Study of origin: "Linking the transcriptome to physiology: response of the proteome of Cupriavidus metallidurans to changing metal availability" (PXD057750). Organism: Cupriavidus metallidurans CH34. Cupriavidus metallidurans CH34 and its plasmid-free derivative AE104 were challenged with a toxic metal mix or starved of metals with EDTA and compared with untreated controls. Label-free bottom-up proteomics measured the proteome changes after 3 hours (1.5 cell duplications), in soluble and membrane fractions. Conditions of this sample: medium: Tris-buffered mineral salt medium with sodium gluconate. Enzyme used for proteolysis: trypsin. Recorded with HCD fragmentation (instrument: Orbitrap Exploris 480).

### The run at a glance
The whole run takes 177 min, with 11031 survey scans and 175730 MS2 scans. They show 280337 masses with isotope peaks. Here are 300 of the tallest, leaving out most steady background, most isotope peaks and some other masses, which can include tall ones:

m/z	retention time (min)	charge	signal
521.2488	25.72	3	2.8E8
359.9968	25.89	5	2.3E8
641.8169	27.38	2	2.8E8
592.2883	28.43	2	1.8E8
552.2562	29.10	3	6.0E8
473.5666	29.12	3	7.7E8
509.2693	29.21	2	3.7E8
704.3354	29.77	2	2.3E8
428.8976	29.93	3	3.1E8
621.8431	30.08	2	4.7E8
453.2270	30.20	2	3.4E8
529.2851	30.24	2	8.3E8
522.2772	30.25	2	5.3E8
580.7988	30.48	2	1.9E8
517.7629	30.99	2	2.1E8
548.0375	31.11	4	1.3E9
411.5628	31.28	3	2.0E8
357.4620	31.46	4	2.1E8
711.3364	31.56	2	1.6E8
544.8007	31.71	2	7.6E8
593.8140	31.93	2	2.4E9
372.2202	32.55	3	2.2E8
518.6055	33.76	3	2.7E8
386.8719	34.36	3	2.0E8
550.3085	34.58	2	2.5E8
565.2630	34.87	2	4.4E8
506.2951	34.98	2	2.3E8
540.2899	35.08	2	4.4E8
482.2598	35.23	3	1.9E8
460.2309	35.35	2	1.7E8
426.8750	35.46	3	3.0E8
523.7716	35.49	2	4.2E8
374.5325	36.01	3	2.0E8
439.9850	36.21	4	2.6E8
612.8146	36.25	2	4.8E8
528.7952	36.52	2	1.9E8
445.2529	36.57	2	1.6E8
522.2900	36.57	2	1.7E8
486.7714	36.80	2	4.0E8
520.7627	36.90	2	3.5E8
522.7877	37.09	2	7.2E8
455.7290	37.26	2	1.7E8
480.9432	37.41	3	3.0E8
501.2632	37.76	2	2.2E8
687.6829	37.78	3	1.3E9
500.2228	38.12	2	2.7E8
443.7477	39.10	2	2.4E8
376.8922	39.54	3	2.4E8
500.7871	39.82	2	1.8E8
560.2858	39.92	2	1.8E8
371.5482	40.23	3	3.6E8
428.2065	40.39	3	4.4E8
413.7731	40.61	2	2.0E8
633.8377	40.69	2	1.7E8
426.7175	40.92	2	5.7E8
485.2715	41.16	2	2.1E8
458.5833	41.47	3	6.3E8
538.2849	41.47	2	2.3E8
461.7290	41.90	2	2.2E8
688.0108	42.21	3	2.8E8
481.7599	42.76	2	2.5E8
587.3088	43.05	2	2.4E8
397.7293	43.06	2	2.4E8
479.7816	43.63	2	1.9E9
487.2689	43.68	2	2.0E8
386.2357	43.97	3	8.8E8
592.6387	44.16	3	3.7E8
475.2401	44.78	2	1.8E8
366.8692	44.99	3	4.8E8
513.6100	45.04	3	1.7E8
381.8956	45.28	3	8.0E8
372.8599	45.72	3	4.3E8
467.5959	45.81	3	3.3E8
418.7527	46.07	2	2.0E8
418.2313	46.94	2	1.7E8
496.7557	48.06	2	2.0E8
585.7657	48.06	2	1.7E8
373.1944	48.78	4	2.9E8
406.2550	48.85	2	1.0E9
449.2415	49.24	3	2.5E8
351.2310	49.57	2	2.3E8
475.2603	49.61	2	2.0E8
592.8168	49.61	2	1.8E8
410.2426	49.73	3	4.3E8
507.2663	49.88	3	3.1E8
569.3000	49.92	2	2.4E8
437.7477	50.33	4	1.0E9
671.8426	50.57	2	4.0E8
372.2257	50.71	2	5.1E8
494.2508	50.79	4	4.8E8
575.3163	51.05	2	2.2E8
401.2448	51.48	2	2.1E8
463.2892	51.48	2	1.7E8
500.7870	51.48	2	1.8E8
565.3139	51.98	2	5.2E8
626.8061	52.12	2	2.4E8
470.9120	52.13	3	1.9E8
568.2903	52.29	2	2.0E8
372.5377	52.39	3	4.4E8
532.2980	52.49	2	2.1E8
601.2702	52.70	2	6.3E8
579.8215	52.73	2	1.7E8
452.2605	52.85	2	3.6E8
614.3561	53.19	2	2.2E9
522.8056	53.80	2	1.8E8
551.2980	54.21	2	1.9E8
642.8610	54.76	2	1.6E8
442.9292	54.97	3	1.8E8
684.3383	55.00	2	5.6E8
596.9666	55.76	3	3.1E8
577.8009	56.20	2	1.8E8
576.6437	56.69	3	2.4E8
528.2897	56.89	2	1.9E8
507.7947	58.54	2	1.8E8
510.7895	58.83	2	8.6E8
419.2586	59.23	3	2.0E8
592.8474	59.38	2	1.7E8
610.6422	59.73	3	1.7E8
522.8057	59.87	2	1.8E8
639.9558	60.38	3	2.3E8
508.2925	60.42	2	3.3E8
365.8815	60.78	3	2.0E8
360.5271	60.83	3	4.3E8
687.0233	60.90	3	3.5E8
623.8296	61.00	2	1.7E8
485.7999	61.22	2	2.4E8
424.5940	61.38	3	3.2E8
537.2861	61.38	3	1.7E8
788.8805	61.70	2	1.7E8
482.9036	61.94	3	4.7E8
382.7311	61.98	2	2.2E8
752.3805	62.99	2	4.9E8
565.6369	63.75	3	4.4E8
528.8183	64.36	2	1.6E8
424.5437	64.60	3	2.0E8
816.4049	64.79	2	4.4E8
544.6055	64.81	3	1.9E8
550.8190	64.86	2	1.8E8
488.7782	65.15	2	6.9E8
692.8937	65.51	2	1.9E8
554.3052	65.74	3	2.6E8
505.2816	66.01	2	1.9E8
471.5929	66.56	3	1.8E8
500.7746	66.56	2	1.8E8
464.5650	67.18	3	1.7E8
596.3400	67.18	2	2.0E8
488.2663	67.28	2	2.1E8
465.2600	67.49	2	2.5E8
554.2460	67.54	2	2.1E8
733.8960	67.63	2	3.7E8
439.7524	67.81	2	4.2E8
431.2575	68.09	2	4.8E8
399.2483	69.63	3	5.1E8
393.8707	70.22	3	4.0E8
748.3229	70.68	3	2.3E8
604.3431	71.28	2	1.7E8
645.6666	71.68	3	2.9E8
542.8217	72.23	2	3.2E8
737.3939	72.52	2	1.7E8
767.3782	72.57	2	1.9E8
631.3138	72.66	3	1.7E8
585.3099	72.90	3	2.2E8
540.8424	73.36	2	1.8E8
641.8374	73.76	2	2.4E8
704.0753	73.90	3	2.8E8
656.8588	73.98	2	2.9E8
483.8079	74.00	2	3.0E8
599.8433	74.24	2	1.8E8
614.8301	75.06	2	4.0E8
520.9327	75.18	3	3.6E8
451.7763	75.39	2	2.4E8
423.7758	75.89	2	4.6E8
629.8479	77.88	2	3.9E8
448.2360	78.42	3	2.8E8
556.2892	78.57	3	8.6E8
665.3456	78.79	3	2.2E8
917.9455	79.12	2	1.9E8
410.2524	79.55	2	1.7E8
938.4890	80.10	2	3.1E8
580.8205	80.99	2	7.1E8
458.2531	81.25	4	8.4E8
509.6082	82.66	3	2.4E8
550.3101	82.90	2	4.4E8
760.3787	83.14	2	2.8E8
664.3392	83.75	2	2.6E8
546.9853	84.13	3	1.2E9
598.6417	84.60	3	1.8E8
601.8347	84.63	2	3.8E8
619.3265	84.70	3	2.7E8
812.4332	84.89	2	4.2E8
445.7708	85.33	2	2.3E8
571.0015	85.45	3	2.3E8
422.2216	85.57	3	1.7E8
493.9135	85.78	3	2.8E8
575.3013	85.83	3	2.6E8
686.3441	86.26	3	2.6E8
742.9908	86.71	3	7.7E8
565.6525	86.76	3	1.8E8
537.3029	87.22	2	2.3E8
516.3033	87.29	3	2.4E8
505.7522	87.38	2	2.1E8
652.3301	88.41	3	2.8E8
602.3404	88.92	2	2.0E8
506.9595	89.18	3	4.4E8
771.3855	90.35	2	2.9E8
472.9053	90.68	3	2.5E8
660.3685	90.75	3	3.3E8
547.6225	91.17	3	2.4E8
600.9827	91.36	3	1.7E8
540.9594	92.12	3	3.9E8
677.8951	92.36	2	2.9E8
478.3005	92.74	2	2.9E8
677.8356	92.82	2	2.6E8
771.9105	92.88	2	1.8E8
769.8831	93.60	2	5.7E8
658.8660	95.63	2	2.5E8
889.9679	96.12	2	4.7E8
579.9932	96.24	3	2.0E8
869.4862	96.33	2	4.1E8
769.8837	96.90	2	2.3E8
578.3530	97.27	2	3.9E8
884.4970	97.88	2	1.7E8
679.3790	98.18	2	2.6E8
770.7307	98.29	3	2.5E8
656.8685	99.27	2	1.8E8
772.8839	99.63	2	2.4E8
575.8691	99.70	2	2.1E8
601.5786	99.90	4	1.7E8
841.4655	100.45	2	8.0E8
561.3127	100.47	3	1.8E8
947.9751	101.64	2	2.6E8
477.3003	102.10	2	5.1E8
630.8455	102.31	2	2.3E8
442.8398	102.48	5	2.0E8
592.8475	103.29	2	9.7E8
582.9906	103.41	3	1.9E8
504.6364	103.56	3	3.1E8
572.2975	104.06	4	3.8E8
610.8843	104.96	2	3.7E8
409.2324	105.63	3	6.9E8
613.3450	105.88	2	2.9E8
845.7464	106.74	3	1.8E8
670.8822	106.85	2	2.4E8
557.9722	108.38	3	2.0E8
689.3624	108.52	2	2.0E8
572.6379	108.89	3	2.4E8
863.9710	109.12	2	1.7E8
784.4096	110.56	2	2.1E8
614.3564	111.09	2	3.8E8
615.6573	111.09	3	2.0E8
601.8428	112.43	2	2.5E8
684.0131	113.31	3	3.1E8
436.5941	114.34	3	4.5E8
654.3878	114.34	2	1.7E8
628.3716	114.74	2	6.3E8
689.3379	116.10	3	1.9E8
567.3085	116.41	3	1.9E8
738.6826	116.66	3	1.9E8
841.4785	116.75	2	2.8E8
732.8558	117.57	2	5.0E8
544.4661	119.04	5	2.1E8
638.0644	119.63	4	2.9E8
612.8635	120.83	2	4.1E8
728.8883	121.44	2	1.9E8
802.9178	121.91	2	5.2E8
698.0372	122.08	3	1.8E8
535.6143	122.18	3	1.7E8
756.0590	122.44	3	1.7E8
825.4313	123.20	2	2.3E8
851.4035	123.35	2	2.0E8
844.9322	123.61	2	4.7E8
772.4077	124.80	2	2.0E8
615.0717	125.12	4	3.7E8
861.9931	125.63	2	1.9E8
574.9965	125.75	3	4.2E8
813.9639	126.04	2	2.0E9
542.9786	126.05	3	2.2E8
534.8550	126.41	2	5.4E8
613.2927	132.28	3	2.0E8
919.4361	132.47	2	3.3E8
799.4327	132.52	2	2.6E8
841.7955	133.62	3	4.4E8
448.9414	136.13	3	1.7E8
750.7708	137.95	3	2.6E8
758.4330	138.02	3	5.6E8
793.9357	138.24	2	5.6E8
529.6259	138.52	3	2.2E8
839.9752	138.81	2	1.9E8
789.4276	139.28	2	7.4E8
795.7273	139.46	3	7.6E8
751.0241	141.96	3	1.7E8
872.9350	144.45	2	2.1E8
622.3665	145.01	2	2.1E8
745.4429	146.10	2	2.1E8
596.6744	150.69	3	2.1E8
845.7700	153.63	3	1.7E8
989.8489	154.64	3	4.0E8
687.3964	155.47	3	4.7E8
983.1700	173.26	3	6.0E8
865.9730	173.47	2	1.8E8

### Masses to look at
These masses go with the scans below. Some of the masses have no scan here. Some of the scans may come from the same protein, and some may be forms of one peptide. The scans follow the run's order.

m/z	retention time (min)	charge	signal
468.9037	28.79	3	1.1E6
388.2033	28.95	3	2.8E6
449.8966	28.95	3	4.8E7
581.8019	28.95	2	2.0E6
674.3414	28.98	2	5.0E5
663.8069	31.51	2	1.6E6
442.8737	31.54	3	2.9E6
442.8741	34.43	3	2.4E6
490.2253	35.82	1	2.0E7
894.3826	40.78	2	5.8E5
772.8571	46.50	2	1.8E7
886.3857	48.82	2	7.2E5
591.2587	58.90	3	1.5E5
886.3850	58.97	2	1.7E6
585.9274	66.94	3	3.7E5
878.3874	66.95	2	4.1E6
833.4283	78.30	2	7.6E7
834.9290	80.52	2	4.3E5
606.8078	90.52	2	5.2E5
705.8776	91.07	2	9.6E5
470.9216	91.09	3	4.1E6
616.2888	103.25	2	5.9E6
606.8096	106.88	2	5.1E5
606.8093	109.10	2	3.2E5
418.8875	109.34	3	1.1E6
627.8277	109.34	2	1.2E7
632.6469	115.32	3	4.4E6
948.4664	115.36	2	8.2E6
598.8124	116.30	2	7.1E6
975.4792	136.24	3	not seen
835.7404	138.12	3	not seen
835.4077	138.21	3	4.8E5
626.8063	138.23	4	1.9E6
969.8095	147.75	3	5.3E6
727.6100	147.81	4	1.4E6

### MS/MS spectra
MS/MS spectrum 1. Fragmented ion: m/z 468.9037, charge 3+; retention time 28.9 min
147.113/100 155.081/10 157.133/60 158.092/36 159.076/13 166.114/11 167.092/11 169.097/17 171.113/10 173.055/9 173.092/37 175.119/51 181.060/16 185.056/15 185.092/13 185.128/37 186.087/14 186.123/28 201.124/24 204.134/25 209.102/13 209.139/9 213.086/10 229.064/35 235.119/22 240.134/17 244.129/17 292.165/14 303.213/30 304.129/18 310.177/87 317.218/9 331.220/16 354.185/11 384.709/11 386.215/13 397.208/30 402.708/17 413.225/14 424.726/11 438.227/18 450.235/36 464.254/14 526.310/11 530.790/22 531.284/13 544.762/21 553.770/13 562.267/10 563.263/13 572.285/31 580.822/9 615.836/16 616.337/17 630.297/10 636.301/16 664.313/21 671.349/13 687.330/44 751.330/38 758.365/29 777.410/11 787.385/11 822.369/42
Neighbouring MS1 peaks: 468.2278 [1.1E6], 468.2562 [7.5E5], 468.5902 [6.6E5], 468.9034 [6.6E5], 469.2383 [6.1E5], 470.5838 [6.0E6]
Fragment assignments: 158.092 = a2, 175.119 = y1, 186.087 = b2, 413.225 = y3, 424.726 = y7++, 526.310 = y4, 544.762 = y9-H2O++, 553.770 = y9++, 777.410 = y6
Candidate peptides:
1. NALEEAGH[+57.0215]IHTR	40%

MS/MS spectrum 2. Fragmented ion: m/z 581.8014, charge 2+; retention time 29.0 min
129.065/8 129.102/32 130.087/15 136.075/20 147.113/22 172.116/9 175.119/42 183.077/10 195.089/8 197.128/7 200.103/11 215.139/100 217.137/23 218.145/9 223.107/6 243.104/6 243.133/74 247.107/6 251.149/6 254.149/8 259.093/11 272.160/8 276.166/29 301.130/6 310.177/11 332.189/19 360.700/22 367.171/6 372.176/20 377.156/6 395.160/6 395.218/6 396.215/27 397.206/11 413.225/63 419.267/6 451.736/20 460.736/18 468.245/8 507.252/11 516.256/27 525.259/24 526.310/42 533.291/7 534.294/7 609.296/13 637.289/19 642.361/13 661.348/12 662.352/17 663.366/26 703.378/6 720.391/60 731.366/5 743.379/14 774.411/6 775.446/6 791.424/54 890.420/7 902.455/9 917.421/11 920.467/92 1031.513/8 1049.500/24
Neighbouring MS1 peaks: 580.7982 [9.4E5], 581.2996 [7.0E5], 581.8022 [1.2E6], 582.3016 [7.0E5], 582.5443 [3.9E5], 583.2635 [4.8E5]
Fragment assignments: 129.065 = internal AG, 175.119 = y1, 195.089 = internal GH, 215.139 = a2, 243.133 = b2, 251.149 = internal HI, 259.093 = internal EE, 276.166 = y2, 332.189 = y5++, 360.700 = y6++, 372.176 = b3, 395.218 = y3-H2O, 396.215 = y7++, 413.225 = y3, 451.736 = y8-H2O++, 460.736 = y8++, 516.256 = y9-H2O++, 525.259 = y9++, 526.310 = y4, 609.296 = a6, 637.289 = b6, 663.366 = y5, 720.391 = y6, 774.411 = y7-NH3, 791.424 = y7, 902.455 = y8-H2O, 920.467 = y8, 1031.513 = y9-H2O, 1049.500 = y9
Candidate peptides:
1. LEEAGHIHTR	99%

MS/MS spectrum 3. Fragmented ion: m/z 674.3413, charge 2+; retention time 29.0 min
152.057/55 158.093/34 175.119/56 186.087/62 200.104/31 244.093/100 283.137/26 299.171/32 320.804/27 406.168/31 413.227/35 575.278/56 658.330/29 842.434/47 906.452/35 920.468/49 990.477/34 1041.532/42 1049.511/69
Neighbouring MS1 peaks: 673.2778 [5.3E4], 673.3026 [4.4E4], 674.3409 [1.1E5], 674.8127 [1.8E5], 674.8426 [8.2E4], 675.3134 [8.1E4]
Compared with scan 2, this peptide measures about 185.08 Da heavier. Shared peaks include that scan's y1, y3, y8 and y9.
Fragment assignments: 158.093 = a2, 175.119 = y1, 186.087 = b2, 299.171 = b3, 413.227 = y3, 920.468 = y8, 1049.511 = y9
Candidate peptides:
1. NALEEAGHIHTR	90%

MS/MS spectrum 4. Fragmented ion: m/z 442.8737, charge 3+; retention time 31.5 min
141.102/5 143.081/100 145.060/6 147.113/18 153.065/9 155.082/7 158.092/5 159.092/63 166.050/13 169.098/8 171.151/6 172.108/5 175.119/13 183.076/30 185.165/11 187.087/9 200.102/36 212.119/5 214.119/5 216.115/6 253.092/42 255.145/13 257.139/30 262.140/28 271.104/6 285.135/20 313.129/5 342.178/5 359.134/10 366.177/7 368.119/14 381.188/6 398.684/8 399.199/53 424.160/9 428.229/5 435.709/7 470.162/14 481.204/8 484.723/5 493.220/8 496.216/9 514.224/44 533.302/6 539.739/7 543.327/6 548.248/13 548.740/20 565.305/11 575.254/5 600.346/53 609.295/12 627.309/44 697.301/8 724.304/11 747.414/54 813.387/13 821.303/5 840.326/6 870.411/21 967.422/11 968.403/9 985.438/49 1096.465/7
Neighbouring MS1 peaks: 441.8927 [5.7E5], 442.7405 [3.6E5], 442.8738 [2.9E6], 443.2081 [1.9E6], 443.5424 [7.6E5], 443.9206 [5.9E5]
Fragment assignments: 143.081 = b2, 147.113 = y1, 159.092 = W immonium, 200.102 = y3++, 214.119 = b3, 253.092 = internal DH, 262.140 = y2, 342.178 = b4, 359.134 = internal N[+0.9840]GW, 366.177 = internal LDH, 368.119 = internal DHD, 381.188 = y3-H2O, 398.684 = y6-NH3++, 399.199 = y3, 435.709 = y7++, 481.204 = internal LDHD, 493.220 = y8++, 496.216 = b6-H2O, 514.224 = b6, 548.248 = y9-H2O++, 548.740 = y9-NH3++, 609.295 = y5-H2O, 627.309 = y5, 813.387 = b8, 870.411 = y7, 967.422 = y8-H2O, 968.403 = y8-NH3, 985.438 = y8, 1096.465 = y9-NH3
Candidate peptides:
1. AAAQN[+0.9840]GWLDHDK	99%

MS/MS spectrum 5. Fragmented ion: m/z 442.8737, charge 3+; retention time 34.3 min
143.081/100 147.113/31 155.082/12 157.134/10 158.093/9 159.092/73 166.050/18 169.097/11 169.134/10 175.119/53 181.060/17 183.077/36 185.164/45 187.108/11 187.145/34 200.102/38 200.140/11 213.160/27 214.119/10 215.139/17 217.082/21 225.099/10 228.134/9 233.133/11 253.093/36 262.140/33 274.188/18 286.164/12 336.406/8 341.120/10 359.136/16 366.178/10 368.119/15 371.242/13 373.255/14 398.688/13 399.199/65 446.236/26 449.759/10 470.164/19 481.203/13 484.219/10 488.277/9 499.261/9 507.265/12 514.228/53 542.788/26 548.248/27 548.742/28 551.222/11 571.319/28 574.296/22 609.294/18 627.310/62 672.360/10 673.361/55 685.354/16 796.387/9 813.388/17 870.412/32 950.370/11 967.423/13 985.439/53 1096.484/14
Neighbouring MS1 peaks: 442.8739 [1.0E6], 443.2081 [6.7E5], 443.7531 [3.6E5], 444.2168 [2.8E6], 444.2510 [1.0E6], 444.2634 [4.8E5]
The same precursor as scan 4, but 3 min later. The peaks in common include scan 4's b8, y1, y2, y3, y3++, y5, y7 and y8.
Fragment assignments: 143.081 = b2, 147.113 = y1, 159.092 = W immonium, 200.102 = y3++, 214.119 = b3, 225.099 = internal DH-CO, 253.093 = internal DH, 262.140 = y2, 359.136 = internal N[+0.9840]GW, 366.178 = internal LDH, 368.119 = internal DHD, 398.688 = y6-NH3++, 399.199 = y3, 481.203 = internal LDHD, 484.219 = y8-H2O++, 514.228 = b6, 548.248 = y9-H2O++, 548.742 = y9-NH3++, 609.294 = y5-H2O, 627.310 = y5, 813.388 = b8, 870.412 = y7, 967.423 = y8-H2O, 985.439 = y8
Candidate peptides:
1. AAAQN[+0.9840]GWLDHDK	99%

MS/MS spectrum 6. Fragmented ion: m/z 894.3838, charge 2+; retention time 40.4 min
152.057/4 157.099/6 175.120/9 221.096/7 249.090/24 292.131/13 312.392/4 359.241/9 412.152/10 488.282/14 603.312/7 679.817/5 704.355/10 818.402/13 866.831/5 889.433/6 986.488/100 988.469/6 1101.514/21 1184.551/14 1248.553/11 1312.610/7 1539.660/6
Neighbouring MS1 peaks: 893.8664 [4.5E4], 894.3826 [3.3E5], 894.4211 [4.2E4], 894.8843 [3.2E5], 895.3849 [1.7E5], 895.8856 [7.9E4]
Fragment assignments: 175.120 = y1, 221.096 = a2, 249.090 = b2, 292.131 = internal YQ, 359.241 = y3, 412.152 = b3, 488.282 = y4, 603.312 = y5, 704.355 = y6, 818.402 = y7, 889.433 = y8, 986.488 = y9, 1101.514 = y10, 1184.551 = y11-CH4SO, 1248.553 = y11, 1312.610 = y12-CH4SO, 1539.660 = y13
Candidate peptides:
1. M[+15.9949]TYQM[+15.9949]DPANTDEALR	99%

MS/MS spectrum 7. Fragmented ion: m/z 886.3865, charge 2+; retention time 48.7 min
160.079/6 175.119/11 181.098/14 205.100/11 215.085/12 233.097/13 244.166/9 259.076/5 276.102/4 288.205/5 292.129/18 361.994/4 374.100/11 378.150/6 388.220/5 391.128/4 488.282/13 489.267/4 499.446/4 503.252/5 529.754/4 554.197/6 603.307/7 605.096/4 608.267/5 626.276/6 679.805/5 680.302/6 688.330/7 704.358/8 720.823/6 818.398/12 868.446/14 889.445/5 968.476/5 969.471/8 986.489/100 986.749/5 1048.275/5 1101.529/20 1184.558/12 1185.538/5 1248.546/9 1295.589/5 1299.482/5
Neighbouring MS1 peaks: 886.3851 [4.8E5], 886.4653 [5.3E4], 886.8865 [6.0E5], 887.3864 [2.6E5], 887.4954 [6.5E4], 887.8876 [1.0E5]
Against scan 6, the neutral mass is about 15.99 Da lighter. Shared peaks include scan 6's y4, y5, y6, y7, y8, y9, y10 and y11. Moved by the same mass: scan 6's b2 to 233.097.
Fragment assignments: 175.119 = y1, 205.100 = a2, 215.085 = b2-H2O, 233.097 = b2, 276.102 = internal QM[+15.9949], 288.205 = y2, 292.129 = internal YQ, 378.150 = b3-H2O, 391.128 = internal QM[+15.9949]D, 488.282 = y4, 603.307 = y5, 679.805 = y12-H2O++, 680.302 = y12-NH3++, 704.358 = y6, 818.398 = y7, 889.445 = y8, 968.476 = y9-H2O, 969.471 = y9-NH3, 986.489 = y9, 1101.529 = y10, 1184.558 = y11-CH4SO, 1248.546 = y11
Candidate peptides:
1. MTYQM[+15.9949]DPANTDEALR	99%

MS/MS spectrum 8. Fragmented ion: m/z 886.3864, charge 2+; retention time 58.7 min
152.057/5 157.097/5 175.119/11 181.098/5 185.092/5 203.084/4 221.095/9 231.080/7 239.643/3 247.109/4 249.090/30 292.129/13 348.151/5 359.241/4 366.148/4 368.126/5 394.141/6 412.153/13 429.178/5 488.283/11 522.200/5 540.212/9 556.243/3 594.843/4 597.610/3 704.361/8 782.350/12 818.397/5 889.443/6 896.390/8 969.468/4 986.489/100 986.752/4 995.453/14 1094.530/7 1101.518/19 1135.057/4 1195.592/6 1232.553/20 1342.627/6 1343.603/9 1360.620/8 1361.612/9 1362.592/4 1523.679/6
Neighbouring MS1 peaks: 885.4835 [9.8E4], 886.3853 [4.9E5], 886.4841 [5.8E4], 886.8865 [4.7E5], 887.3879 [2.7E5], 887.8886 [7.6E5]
Same precursor as scan 7, but 10 min later. A modification may sit on another residue here, which would move the fragments between the two sites. Recurring here: scan 7's y1, y4, y6, y7, y8, y9 and y10.
Fragment assignments: 175.119 = y1, 185.092 = b2-CH4SO, 221.095 = a2, 231.080 = b2-H2O, 249.090 = b2, 292.129 = internal YQ, 359.241 = y3, 394.141 = b3-H2O, 412.153 = b3, 488.283 = y4, 522.200 = b4-H2O, 540.212 = b4, 704.361 = y6, 818.397 = y7, 889.443 = y8, 969.468 = y9-NH3, 986.489 = y9, 1101.518 = y10, 1232.553 = y11, 1343.603 = y12-NH3, 1360.620 = y12, 1361.612 = y12 iso1, 1523.679 = y13
Candidate peptides:
1. M[+15.9949]TYQMDPANTDEALR	99%

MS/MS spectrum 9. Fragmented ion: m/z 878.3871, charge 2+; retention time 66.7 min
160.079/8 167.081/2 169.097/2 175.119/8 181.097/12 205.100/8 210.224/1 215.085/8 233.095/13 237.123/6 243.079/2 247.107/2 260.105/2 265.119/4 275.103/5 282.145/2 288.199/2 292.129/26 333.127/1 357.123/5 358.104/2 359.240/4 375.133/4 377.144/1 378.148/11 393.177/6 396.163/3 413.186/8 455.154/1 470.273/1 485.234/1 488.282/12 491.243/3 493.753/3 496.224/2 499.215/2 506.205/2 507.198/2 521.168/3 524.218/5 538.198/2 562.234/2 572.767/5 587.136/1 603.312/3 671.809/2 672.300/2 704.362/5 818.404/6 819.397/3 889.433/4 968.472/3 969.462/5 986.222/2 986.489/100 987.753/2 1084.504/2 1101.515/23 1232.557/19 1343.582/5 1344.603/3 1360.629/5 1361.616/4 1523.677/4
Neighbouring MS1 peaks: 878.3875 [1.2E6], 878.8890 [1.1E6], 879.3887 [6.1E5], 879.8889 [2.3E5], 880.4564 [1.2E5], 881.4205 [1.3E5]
Relative to scan 8, this peptide measures about 16.00 Da lighter. Shared peaks include scan 8's y6, y7, y8, y9, y10, y11, y12 and y13. Shifted by that mass: that scan's b2 to 233.095, b3 to 396.163, b4 to 524.218.
Fragment assignments: 169.097 = internal PA, 175.119 = y1, 205.100 = a2, 215.085 = b2-H2O, 233.095 = b2, 237.123 = internal TY-CO, 247.107 = internal TY-H2O, 260.105 = internal QM, 265.119 = internal TY, 288.199 = y2, 292.129 = internal YQ, 359.240 = y3, 375.133 = internal QMD, 378.148 = b3-H2O, 393.177 = internal TYQ, 396.163 = b3, 470.273 = y4-H2O, 485.234 = y9-NH3++, 488.282 = y4, 493.753 = y9++, 496.224 = a4, 499.215 = internal PANTD, 506.205 = b4-H2O, 507.198 = b4-NH3, 524.218 = b4, 538.198 = internal YQMD, 603.312 = y5, 671.809 = y12-H2O++, 672.300 = y12-NH3++, 704.362 = y6, 818.404 = y7, 889.433 = y8, 968.472 = y9-H2O, 969.462 = y9-NH3, 986.489 = y9, 1084.504 = y10-NH3, 1101.515 = y10, 1232.557 = y11, 1343.582 = y12-NH3, 1360.629 = y12, 1523.677 = y13
Candidate peptides:
1. MTYQMDPANTDEALR	99%

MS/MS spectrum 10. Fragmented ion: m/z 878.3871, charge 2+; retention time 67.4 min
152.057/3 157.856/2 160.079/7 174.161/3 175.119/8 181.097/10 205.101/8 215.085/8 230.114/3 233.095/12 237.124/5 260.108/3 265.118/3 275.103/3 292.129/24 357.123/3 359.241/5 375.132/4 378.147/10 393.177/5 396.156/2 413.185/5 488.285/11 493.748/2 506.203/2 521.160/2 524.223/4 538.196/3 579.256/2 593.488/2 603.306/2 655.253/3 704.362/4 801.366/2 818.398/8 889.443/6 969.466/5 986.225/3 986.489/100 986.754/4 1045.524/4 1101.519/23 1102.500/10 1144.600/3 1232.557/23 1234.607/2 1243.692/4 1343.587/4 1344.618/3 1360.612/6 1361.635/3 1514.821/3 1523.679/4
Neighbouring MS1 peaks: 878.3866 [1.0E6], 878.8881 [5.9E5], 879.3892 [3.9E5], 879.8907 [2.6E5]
Same precursor as scan 9. The peaks in common include scan 9's y7, y8, y9, y9++, y10, y11, y12 and y13.
Fragment assignments: 175.119 = y1, 205.101 = a2, 215.085 = b2-H2O, 233.095 = b2, 237.124 = internal TY-CO, 260.108 = internal QM, 265.118 = internal TY, 292.129 = internal YQ, 359.241 = y3, 375.132 = internal QMD, 378.147 = b3-H2O, 393.177 = internal TYQ, 396.156 = b3, 488.285 = y4, 493.748 = y9++, 506.203 = b4-H2O, 524.223 = b4, 538.196 = internal YQMD, 603.306 = y5, 655.253 = b5, 704.362 = y6, 801.366 = y7-NH3, 818.398 = y7, 889.443 = y8, 969.466 = y9-NH3, 986.489 = y9, 1101.519 = y10, 1232.557 = y11, 1343.587 = y12-NH3, 1360.612 = y12, 1523.679 = y13
Candidate peptides:
1. MTYQMDPANTDEALR	99%

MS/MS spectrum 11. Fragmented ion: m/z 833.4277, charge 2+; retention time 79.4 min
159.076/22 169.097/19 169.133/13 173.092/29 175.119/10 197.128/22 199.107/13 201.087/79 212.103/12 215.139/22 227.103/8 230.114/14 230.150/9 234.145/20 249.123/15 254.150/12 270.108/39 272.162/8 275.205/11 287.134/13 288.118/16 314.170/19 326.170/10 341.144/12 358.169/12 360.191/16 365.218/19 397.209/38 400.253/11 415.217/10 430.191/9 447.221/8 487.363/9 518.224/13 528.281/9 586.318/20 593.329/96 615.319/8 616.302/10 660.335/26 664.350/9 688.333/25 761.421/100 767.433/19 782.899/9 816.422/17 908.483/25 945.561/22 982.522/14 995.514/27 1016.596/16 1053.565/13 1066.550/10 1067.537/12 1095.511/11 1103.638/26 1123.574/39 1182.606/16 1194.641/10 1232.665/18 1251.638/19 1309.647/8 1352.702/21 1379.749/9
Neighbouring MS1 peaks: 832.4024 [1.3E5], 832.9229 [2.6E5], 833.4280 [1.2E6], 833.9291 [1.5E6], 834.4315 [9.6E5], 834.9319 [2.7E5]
Fragment assignments: 175.119 = y1, 199.107 = b2, 767.433 = y7, 782.899 = y15++, 982.522 = y9, 1053.565 = y10, 1182.606 = y11, 1352.702 = y13
Candidate peptides:
1. TPDGIEATNPEGLVPR	90%

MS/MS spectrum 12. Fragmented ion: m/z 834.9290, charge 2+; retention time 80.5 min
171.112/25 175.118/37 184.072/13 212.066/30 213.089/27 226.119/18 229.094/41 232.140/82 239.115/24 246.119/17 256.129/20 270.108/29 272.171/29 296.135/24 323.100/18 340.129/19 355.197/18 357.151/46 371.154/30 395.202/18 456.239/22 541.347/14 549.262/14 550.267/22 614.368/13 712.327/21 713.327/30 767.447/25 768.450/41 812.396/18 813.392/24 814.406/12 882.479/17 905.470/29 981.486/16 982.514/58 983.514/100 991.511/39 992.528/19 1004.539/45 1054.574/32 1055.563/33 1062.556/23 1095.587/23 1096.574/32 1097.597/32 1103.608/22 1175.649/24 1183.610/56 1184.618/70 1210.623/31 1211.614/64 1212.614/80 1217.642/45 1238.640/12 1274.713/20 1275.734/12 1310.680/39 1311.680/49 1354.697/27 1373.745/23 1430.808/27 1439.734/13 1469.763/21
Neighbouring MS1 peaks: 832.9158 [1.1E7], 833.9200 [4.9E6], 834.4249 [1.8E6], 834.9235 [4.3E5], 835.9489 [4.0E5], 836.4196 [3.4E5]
Fragment assignments: 171.112 = a2, 175.118 = y1, 272.171 = y2, 371.154 = b4, 541.347 = y5, 767.447 = y7, 768.450 = y7 iso1, 882.479 = y8, 983.514 = y9, 1183.610 = y11, 1184.618 = y11 iso1
Candidate peptides:
1. TPDGIEATN[+0.9840]PEGLVPR picked at isotope +2	55%
2. TPDGIEATNPEGLVPR picked at isotope +3	15%

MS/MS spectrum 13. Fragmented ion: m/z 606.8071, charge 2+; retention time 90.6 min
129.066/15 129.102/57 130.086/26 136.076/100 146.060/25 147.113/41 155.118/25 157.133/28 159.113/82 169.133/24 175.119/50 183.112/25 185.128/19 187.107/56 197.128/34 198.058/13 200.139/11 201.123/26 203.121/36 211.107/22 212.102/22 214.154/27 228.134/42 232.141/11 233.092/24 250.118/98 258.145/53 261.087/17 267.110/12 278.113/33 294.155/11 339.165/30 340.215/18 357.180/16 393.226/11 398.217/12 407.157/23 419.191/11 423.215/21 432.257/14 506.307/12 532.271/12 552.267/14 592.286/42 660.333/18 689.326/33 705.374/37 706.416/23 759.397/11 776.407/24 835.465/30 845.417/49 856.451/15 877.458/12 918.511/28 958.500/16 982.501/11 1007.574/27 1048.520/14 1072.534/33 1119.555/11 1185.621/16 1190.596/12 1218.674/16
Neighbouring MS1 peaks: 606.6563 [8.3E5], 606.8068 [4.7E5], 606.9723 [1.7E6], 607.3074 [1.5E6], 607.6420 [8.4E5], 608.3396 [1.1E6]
Fragment assignments: 175.119 = y1, 203.121 = a2, 393.226 = y3, 506.307 = y4, 706.416 = y6, 835.465 = y7, 982.501 = y8
Candidate peptides:
1. VMM[+15.9949]ESLLAFR	90%
Likely also present: SVALSGIAAGNTALC[+57.0215]TVGR/3 at m/z 606.66, with 187.107 = b2, 232.141 = y2, 258.145 = b3, 432.257 = y4, 592.286 = y5, 705.374 = y6, 776.407 = y7, 877.458 = y8, 1048.520 = y10, 1119.555 = y11, 1190.596 = y12

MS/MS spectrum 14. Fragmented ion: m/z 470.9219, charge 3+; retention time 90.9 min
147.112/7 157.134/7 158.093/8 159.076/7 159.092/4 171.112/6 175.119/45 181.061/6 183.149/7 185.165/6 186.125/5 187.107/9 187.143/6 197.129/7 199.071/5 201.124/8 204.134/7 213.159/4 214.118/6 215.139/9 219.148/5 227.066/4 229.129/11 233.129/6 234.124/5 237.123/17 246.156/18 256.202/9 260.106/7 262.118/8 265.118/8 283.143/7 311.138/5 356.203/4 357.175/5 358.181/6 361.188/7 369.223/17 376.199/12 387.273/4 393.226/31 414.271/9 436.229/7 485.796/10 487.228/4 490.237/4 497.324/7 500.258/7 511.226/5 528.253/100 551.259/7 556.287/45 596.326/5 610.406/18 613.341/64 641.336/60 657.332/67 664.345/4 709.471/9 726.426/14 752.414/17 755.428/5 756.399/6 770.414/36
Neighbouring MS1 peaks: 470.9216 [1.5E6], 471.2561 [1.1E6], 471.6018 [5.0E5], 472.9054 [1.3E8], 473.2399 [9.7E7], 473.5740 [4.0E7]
Fragment assignments: 158.093 = y1-NH3, 171.112 = internal GI, 175.119 = y1, 187.143 = internal LT-CO, 197.129 = internal LT-H2O, 215.139 = internal LT, 229.129 = y2-NH3, 237.123 = internal TY-CO, 246.156 = y2, 265.118 = internal TY, 283.143 = internal YF-CO, 311.138 = internal YF, 356.203 = b4, 357.175 = internal ADGI, 376.199 = y3-NH3, 393.226 = y3, 500.258 = a6, 511.226 = b6-NH3, 528.253 = b6, 556.287 = y4, 613.341 = a7, 641.336 = b7, 657.332 = y5, 752.414 = y6-H2O, 770.414 = y6
Candidate peptides:
1. RAGADGILTYFAR	99%

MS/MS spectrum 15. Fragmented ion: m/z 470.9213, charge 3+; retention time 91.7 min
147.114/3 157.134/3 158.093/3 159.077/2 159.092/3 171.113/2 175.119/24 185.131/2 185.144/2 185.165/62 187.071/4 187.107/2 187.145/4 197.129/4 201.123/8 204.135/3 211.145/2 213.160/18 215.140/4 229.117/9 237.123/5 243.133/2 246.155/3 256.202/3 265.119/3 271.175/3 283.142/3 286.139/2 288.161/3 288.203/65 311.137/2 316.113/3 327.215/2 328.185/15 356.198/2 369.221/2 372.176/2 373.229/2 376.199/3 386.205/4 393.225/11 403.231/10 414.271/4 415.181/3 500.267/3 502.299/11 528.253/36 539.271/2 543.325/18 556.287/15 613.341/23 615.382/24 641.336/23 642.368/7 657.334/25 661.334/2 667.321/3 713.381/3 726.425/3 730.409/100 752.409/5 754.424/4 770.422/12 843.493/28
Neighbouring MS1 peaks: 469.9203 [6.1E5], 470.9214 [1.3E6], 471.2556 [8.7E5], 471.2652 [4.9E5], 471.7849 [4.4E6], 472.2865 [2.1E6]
Same precursor as scan 14. Recurring here: scan 14's b6, b7, y1, y2, y3, y4, y5 and y6.
Fragment assignments: 158.093 = y1-NH3, 175.119 = y1, 246.155 = y2, 286.139 = internal DGI, 356.198 = b4, 376.199 = y3-NH3, 393.225 = y3, 528.253 = b6, 556.287 = y4, 613.341 = a7, 641.336 = b7, 657.334 = y5, 726.425 = a8, 752.409 = y6-H2O, 754.424 = b8, 770.422 = y6
Candidate peptides:
1. RAGADGILTYFAR	99%
Likely also present: VLDLVDLR/2 at m/z 471.78, with 213.160 = b2, 288.203 = y2, 328.185 = b3, 403.231 = y3, 502.299 = y4, 615.382 = y5, 730.409 = y6, 843.493 = y7

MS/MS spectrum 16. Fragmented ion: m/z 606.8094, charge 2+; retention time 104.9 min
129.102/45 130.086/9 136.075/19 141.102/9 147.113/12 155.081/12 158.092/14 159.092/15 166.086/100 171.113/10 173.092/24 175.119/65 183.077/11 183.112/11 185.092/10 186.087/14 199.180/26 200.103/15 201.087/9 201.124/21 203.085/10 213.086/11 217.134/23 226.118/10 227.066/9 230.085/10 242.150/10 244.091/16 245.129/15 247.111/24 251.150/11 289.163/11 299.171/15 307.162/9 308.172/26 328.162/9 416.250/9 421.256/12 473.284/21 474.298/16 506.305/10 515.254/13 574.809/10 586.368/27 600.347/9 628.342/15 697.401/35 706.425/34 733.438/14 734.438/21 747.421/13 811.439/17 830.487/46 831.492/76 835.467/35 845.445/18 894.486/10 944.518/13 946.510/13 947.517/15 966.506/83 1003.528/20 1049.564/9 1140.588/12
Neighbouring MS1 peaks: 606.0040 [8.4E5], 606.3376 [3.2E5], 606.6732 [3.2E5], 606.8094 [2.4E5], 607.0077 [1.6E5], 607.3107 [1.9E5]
The same precursor as scan 13, but 14 min later. A modification may sit on another residue here, which would move the fragments between the two sites. Recurring here: that scan's y1, y4, y6 and y7.
Fragment assignments: 158.092 = y1-NH3, 175.119 = y1, 183.112 = b2-CH4SO, 247.111 = b2, 506.305 = y4, 574.809 = p-CH4SO++, 706.425 = y6, 835.467 = y7, 966.506 = y8
Candidate peptides:
1. VM[+15.9949]MESLLAFR	99%
Likely also present: SNKGQLLQDPFLNALR/3 at m/z 605.34, with 473.284 = y4, 515.254 = b5, 586.368 = y5, 628.342 = b6, 733.438 = y6, 830.487 = y7

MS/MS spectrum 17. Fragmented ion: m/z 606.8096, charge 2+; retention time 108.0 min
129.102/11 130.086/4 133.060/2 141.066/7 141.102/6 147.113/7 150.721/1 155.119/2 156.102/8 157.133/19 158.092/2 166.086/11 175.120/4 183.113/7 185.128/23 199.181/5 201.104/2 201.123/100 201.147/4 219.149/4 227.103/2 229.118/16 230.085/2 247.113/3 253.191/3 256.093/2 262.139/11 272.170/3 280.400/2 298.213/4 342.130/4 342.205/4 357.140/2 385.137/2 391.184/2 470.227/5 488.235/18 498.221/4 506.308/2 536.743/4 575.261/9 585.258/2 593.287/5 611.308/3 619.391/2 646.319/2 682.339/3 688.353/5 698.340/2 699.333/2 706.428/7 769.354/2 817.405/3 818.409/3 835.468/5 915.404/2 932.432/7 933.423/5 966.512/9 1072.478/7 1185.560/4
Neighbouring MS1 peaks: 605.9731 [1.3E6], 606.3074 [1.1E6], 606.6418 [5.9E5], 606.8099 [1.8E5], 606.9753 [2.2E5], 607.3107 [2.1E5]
Same precursor as scan 16, but 3 min later. Recurring here: scan 16's b2, y1, y4, y6, y7 and y8.
Fragment assignments: 158.092 = y1-NH3, 175.120 = y1, 183.113 = b2-CH4SO, 247.113 = b2, 506.308 = y4, 619.391 = y5, 706.428 = y6, 835.468 = y7, 966.512 = y8
Candidate peptides:
1. VM[+15.9949]MESLLAFR	90%

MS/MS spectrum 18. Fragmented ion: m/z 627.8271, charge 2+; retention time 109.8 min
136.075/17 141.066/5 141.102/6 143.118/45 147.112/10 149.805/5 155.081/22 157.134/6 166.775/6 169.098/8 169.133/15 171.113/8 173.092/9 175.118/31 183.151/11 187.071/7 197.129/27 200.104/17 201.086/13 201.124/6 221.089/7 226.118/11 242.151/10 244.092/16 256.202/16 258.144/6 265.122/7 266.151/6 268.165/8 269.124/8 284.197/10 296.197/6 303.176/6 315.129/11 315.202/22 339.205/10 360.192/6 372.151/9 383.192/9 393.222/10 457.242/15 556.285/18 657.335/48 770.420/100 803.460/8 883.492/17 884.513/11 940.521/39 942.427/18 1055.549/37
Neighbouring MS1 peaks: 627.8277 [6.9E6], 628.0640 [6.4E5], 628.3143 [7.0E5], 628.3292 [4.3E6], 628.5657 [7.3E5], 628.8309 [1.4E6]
Relative to scan 15, the neutral mass is about 156.10 Da lighter. Recurring here: scan 15's y1, y3, y4, y5 and y6. Moved by the same mass: that scan's b6 to 372.151 (b5 here).
Fragment assignments: 136.075 = Y immonium, 143.118 = internal GI-CO, 171.113 = internal GI, 175.118 = y1, 187.071 = internal AD, 200.104 = b3, 244.092 = internal GAD, 284.197 = internal GIL, 315.129 = b4, 372.151 = b5, 393.222 = y3, 556.285 = y4, 657.335 = y5, 770.420 = y6, 883.492 = y7, 940.521 = y8, 1055.549 = y9
Candidate peptides:
1. AGADGILTYFAR	99%

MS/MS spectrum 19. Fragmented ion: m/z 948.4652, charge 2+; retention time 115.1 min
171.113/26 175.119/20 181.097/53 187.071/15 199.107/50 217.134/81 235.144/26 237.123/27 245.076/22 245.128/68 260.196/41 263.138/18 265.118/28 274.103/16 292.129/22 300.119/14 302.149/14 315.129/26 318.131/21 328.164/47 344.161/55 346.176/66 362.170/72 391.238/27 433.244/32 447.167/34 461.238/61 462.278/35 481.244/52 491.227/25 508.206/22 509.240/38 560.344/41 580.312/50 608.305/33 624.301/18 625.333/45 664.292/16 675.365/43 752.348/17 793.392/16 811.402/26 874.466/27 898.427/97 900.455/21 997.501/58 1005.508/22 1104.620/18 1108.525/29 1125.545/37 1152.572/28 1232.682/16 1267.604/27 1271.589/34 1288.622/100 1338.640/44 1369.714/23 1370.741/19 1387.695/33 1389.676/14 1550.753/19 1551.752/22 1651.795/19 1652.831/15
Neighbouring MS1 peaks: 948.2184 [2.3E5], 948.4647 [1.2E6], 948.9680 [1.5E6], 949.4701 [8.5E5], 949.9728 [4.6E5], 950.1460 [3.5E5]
Fragment assignments: 171.113 = internal PT-CO, 181.097 = internal PT-H2O, 187.071 = internal GE, 199.107 = internal PT, 217.134 = a2, 235.144 = internal YV-CO, 237.123 = internal TY-CO, 245.128 = b2, 260.196 = y2, 263.138 = internal YV, 265.118 = internal TY, 274.103 = internal SGE, 292.129 = internal YQ, 328.164 = b3-H2O, 344.161 = internal PTY-H2O, 346.176 = b3, 362.170 = internal PTY, 391.238 = y3, 461.238 = internal PTYV, 462.278 = y4, 481.244 = a4, 491.227 = b4-H2O, 509.240 = b4, 580.312 = a5, 608.305 = b5, 624.301 = internal PTYVY, 625.333 = y5, 793.392 = y7-H2O, 811.402 = y7, 898.427 = y8, 997.501 = y9, 1108.525 = y10-NH3, 1125.545 = y10, 1271.589 = b11, 1288.622 = y11, 1387.695 = y12, 1550.753 = y13, 1551.752 = y13 iso1, 1651.795 = y14
Candidate peptides:
1. FPTYVYQVSGEYAMLK	99%

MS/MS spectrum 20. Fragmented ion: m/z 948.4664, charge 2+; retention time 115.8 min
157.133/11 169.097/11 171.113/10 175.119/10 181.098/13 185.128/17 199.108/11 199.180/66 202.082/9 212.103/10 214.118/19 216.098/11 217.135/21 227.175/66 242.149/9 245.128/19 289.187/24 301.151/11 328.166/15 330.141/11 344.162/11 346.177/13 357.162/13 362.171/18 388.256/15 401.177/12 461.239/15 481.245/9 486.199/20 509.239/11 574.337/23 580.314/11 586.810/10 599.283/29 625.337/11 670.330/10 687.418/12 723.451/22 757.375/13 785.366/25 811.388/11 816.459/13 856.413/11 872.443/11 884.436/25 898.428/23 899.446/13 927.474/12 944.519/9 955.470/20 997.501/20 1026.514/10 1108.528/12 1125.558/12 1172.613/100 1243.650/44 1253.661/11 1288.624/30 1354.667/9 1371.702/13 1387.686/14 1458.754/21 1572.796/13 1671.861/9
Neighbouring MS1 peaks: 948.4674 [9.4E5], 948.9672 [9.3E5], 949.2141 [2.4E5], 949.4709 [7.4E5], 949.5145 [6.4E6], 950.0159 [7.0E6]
The same precursor as scan 19. Shared peaks include that scan's b3, b4, y5, y8, y9, y10, y11 and y12.
Fragment assignments: 217.135 = a2, 245.128 = b2, 328.166 = b3-H2O, 346.177 = b3, 481.245 = a4, 509.239 = b4, 625.337 = y5, 898.428 = y8, 997.501 = y9, 1108.528 = y10-NH3, 1125.558 = y10, 1288.624 = y11, 1387.686 = y12
Candidate peptides:
1. FPTYVYQVSGEYAMLK	99%

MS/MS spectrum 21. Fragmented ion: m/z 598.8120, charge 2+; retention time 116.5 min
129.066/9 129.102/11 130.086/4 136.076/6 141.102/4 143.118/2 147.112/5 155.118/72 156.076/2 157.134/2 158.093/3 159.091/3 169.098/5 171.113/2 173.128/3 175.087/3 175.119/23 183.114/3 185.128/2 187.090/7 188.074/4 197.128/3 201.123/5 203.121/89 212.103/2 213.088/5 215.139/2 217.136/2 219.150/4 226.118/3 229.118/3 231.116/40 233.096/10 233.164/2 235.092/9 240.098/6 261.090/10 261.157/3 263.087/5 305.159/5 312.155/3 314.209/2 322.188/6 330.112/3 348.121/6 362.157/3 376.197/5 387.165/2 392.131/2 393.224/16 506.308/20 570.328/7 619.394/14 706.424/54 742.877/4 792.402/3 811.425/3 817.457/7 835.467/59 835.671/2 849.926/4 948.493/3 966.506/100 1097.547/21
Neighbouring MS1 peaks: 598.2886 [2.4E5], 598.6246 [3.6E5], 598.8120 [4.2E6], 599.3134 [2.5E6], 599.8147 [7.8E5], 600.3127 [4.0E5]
Compared with scan 13, this peptide measures about 15.99 Da lighter. Recurring here: scan 13's y1, y3, y4, y6 and y7. Moved by the same mass: scan 13's y8 to 966.506.
Fragment assignments: 157.134 = internal LA-CO, 158.093 = y1-NH3, 173.128 = internal SL-CO, 175.119 = y1, 183.114 = internal SL-H2O, 185.128 = internal LA, 201.123 = internal SL, 203.121 = a2, 231.116 = b2, 233.096 = internal ME-CO, 235.092 = internal MM-CO, 261.090 = internal ME, 263.087 = internal MM, 305.159 = y2-NH3, 314.209 = internal SLL, 322.188 = y2, 330.112 = internal MES-H2O, 348.121 = internal MES, 362.157 = b3, 376.197 = y3-NH3, 392.131 = internal MME, 393.224 = y3, 506.308 = y4, 619.394 = y5, 706.424 = y6, 817.457 = y7-H2O, 835.467 = y7, 948.493 = y8-H2O, 966.506 = y8, 1097.547 = y9
Candidate peptides:
1. VMMESLLAFR	99%

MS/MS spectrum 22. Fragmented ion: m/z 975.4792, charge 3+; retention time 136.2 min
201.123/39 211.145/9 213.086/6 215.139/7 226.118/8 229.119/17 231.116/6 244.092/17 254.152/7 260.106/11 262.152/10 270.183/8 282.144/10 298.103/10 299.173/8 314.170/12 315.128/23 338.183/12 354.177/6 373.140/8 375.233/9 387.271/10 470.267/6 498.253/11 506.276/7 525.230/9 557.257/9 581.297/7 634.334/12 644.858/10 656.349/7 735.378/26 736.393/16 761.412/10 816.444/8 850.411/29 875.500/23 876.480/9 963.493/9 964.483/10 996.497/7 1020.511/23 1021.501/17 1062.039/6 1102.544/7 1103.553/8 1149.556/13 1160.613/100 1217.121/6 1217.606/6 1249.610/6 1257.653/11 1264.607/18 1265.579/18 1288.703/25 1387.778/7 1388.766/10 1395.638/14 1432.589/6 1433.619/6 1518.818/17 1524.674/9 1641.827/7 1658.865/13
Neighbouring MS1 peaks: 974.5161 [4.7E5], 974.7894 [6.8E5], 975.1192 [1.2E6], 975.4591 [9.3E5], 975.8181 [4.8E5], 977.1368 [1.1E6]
Fragment assignments: 201.123 = a2, 229.119 = b2, 244.092 = internal GAD, 282.144 = b3-H2O, 299.173 = internal VAQ, 315.128 = internal AQD, 387.271 = y3, 525.230 = b5-H2O, 644.858 = y11++, 761.412 = y6-NH3, 875.500 = y7, 1160.613 = y10, 1288.703 = y11, 1387.778 = y12, 1518.818 = y13
Candidate peptides:
1. EVAQDIM[+15.9949]EGADMVMVKPGMPYLDIVR picked at isotope +1	80%
2. EVAQDIMEGADM[+15.9949]VMVKPGMPYLDIVR picked at isotope +1	10%

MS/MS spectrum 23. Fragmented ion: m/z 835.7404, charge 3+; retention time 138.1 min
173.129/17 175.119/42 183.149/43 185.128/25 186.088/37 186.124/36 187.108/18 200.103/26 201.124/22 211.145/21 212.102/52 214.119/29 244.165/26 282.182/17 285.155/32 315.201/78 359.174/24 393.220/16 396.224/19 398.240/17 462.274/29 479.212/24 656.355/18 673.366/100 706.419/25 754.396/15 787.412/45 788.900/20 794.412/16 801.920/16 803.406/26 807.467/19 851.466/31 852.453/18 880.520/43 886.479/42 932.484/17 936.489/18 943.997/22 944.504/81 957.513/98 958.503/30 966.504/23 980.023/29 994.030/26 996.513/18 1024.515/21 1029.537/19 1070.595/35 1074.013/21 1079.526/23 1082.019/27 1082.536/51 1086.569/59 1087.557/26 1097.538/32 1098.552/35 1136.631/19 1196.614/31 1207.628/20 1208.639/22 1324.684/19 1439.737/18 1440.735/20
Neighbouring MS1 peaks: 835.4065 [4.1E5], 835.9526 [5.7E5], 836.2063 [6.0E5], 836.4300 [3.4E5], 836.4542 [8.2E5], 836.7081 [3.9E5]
Fragment assignments: 175.119 = y1, 186.124 = a3, 214.119 = b3, 393.220 = y3, 706.419 = y6, 788.900 = y13++, 966.504 = y8, 1024.515 = y17++, 1079.526 = y9-H2O, 1082.019 = y18++, 1097.538 = y9, 1196.614 = y10, 1439.737 = y12, 1440.735 = y12 iso1
Candidate peptides:
1. AAAQN[+0.9840]GWLDHDKVMMESLLAFR picked at isotope +1	90%

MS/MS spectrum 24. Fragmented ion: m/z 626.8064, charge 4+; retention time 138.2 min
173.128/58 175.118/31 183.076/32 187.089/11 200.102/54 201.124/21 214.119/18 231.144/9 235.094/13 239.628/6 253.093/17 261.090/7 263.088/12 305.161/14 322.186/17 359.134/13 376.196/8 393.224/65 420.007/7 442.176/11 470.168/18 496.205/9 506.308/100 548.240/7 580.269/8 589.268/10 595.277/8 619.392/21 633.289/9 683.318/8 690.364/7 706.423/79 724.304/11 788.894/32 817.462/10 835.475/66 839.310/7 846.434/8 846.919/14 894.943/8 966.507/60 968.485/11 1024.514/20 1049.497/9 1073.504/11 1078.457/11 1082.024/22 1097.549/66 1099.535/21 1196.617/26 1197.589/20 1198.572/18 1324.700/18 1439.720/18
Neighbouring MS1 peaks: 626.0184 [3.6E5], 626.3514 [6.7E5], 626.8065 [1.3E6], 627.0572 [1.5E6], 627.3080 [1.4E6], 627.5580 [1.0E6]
Compared with scan 4, this peptide measures about 1177.60 Da heavier. Shared peaks include that scan's b3. Shifted by that mass, divided by the ion's charge: that scan's y1 to 1324.700 (y11 here), y3++ to 788.894 (y13++ here), y7++ to 1024.514 (y17++ here), y8++ to 1082.024 (y18++ here).
Fragment assignments: 173.128 = internal SL-CO, 175.118 = y1, 200.102 = internal AQ, 201.124 = internal SL, 214.119 = b3, 235.094 = internal MM-CO, 253.093 = internal DH, 261.090 = internal ME, 263.088 = internal MM, 305.161 = y2-NH3, 322.186 = y2, 359.134 = internal N[+0.9840]GW, 376.196 = y3-NH3, 393.224 = y3, 506.308 = y4, 619.392 = y5, 706.423 = y6, 788.894 = y13++, 817.462 = y7-H2O, 835.475 = y7, 966.507 = y8, 1024.514 = y17++, 1073.504 = y18-NH3++, 1082.024 = y18++, 1097.549 = y9, 1196.617 = y10, 1324.700 = y11
Candidate peptides:
1. AAAQN[+0.9840]GWLDHDKVMMESLLAFR	90%

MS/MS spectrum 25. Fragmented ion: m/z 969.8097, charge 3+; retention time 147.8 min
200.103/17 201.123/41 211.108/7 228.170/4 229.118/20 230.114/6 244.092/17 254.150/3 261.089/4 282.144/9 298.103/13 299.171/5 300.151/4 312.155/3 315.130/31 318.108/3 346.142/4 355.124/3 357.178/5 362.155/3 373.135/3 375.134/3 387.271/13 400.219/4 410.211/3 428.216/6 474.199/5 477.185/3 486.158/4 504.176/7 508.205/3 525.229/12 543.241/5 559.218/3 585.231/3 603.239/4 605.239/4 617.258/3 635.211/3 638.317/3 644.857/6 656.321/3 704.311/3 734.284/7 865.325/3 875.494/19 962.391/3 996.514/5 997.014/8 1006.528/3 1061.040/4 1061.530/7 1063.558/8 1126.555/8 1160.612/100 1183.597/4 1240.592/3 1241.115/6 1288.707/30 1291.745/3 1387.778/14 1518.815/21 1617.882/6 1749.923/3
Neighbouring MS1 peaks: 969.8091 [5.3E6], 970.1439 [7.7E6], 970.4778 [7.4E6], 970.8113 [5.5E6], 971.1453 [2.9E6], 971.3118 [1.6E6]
Fragment assignments: 200.103 = internal AQ, 201.123 = a2, 211.108 = b2-H2O, 228.170 = internal VK, 229.118 = b2, 244.092 = internal QD, 261.089 = internal ME, 282.144 = b3-H2O, 299.171 = internal VAQ, 300.151 = b3, 315.130 = internal AQD, 346.142 = internal DMV, 357.178 = internal QDI, 362.155 = internal MVM, 373.135 = internal EGAD, 375.134 = internal GADM, 387.271 = y3, 400.219 = a4, 428.216 = b4, 477.185 = internal DMVM, 525.229 = b5-H2O, 543.241 = b5, 638.317 = b6-H2O, 644.857 = y11++, 656.321 = b6, 875.494 = y7, 996.514 = y18++, 997.014 = y18++ iso1, 1006.528 = y8, 1061.040 = y19++, 1063.558 = y9, 1126.555 = y20++, 1160.612 = y10, 1240.592 = y22++, 1288.707 = y11, 1387.778 = y12, 1518.815 = y13, 1617.882 = y14
Candidate peptides:
1. EVAQDIMEGADMVMVKPGMPYLDIVR	99%

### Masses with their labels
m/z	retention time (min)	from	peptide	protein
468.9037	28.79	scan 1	NALEEAGH[+57.0215]IHTR (only a guess)	hemB, if the peptide is right
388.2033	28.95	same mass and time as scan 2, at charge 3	LEEAGHIHTR	hemB
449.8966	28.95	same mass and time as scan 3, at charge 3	NALEEAGHIHTR	hemB
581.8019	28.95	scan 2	LEEAGHIHTR	hemB
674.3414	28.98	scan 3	NALEEAGHIHTR	hemB
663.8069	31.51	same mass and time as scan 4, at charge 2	AAAQN[+0.9840]GWLDHDK	hemB
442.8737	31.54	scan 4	AAAQN[+0.9840]GWLDHDK	hemB
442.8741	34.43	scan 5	AAAQN[+0.9840]GWLDHDK	hemB
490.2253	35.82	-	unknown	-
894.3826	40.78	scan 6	M[+15.9949]TYQM[+15.9949]DPANTDEALR	hemB
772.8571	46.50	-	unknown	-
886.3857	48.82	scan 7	MTYQM[+15.9949]DPANTDEALR	hemB
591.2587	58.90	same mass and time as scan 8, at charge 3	M[+15.9949]TYQMDPANTDEALR	hemB
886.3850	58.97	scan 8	M[+15.9949]TYQMDPANTDEALR	hemB
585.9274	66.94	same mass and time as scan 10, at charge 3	MTYQMDPANTDEALR	hemB
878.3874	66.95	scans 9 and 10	MTYQMDPANTDEALR	hemB
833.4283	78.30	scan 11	TPDGIEATNPEGLVPR	hemB
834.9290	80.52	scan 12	TPDGIEATN[+0.9840]PEGLVPR picked at isotope +2 (uncertain)	hemB, if the peptide is right
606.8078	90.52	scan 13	VMM[+15.9949]ESLLAFR	hemB
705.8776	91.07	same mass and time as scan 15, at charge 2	RAGADGILTYFAR	hemB
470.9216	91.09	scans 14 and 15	RAGADGILTYFAR	hemB
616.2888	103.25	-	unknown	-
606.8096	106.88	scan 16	VM[+15.9949]MESLLAFR	hemB
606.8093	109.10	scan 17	VM[+15.9949]MESLLAFR	hemB
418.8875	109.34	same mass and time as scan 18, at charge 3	AGADGILTYFAR	hemB
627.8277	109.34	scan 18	AGADGILTYFAR	hemB
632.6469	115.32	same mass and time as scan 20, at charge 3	FPTYVYQVSGEYAMLK	hemB
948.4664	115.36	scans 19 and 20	FPTYVYQVSGEYAMLK	hemB
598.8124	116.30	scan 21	VMMESLLAFR	hemB
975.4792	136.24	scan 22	EVAQDIM[+15.9949]EGADMVMVKPGMPYLDIVR picked at isotope +1 (site uncertain)	hemB
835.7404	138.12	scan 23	AAAQN[+0.9840]GWLDHDKVMMESLLAFR picked at isotope +1	hemB
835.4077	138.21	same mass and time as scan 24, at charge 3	AAAQN[+0.9840]GWLDHDKVMMESLLAFR	hemB
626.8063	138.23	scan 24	AAAQN[+0.9840]GWLDHDKVMMESLLAFR	hemB
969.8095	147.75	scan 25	EVAQDIMEGADMVMVKPGMPYLDIVR	hemB
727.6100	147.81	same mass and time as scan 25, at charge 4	EVAQDIMEGADMVMVKPGMPYLDIVR	hemB

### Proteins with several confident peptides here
- Scans 2, 3, 4, 5, 6, 7, 8, 9, 10, 11, 13, 14, 15, 16, 17, 18, 19, 20, 21, 22, 23, 24 and 25: 11 peptides of Delta-aminolevulinic acid dehydratase (hemB, Q1LI68). These scans cover residues 89-104, 181-192, 224-264 and 272-322 of its 330 residues. Scans 1 and 12 may belong here too.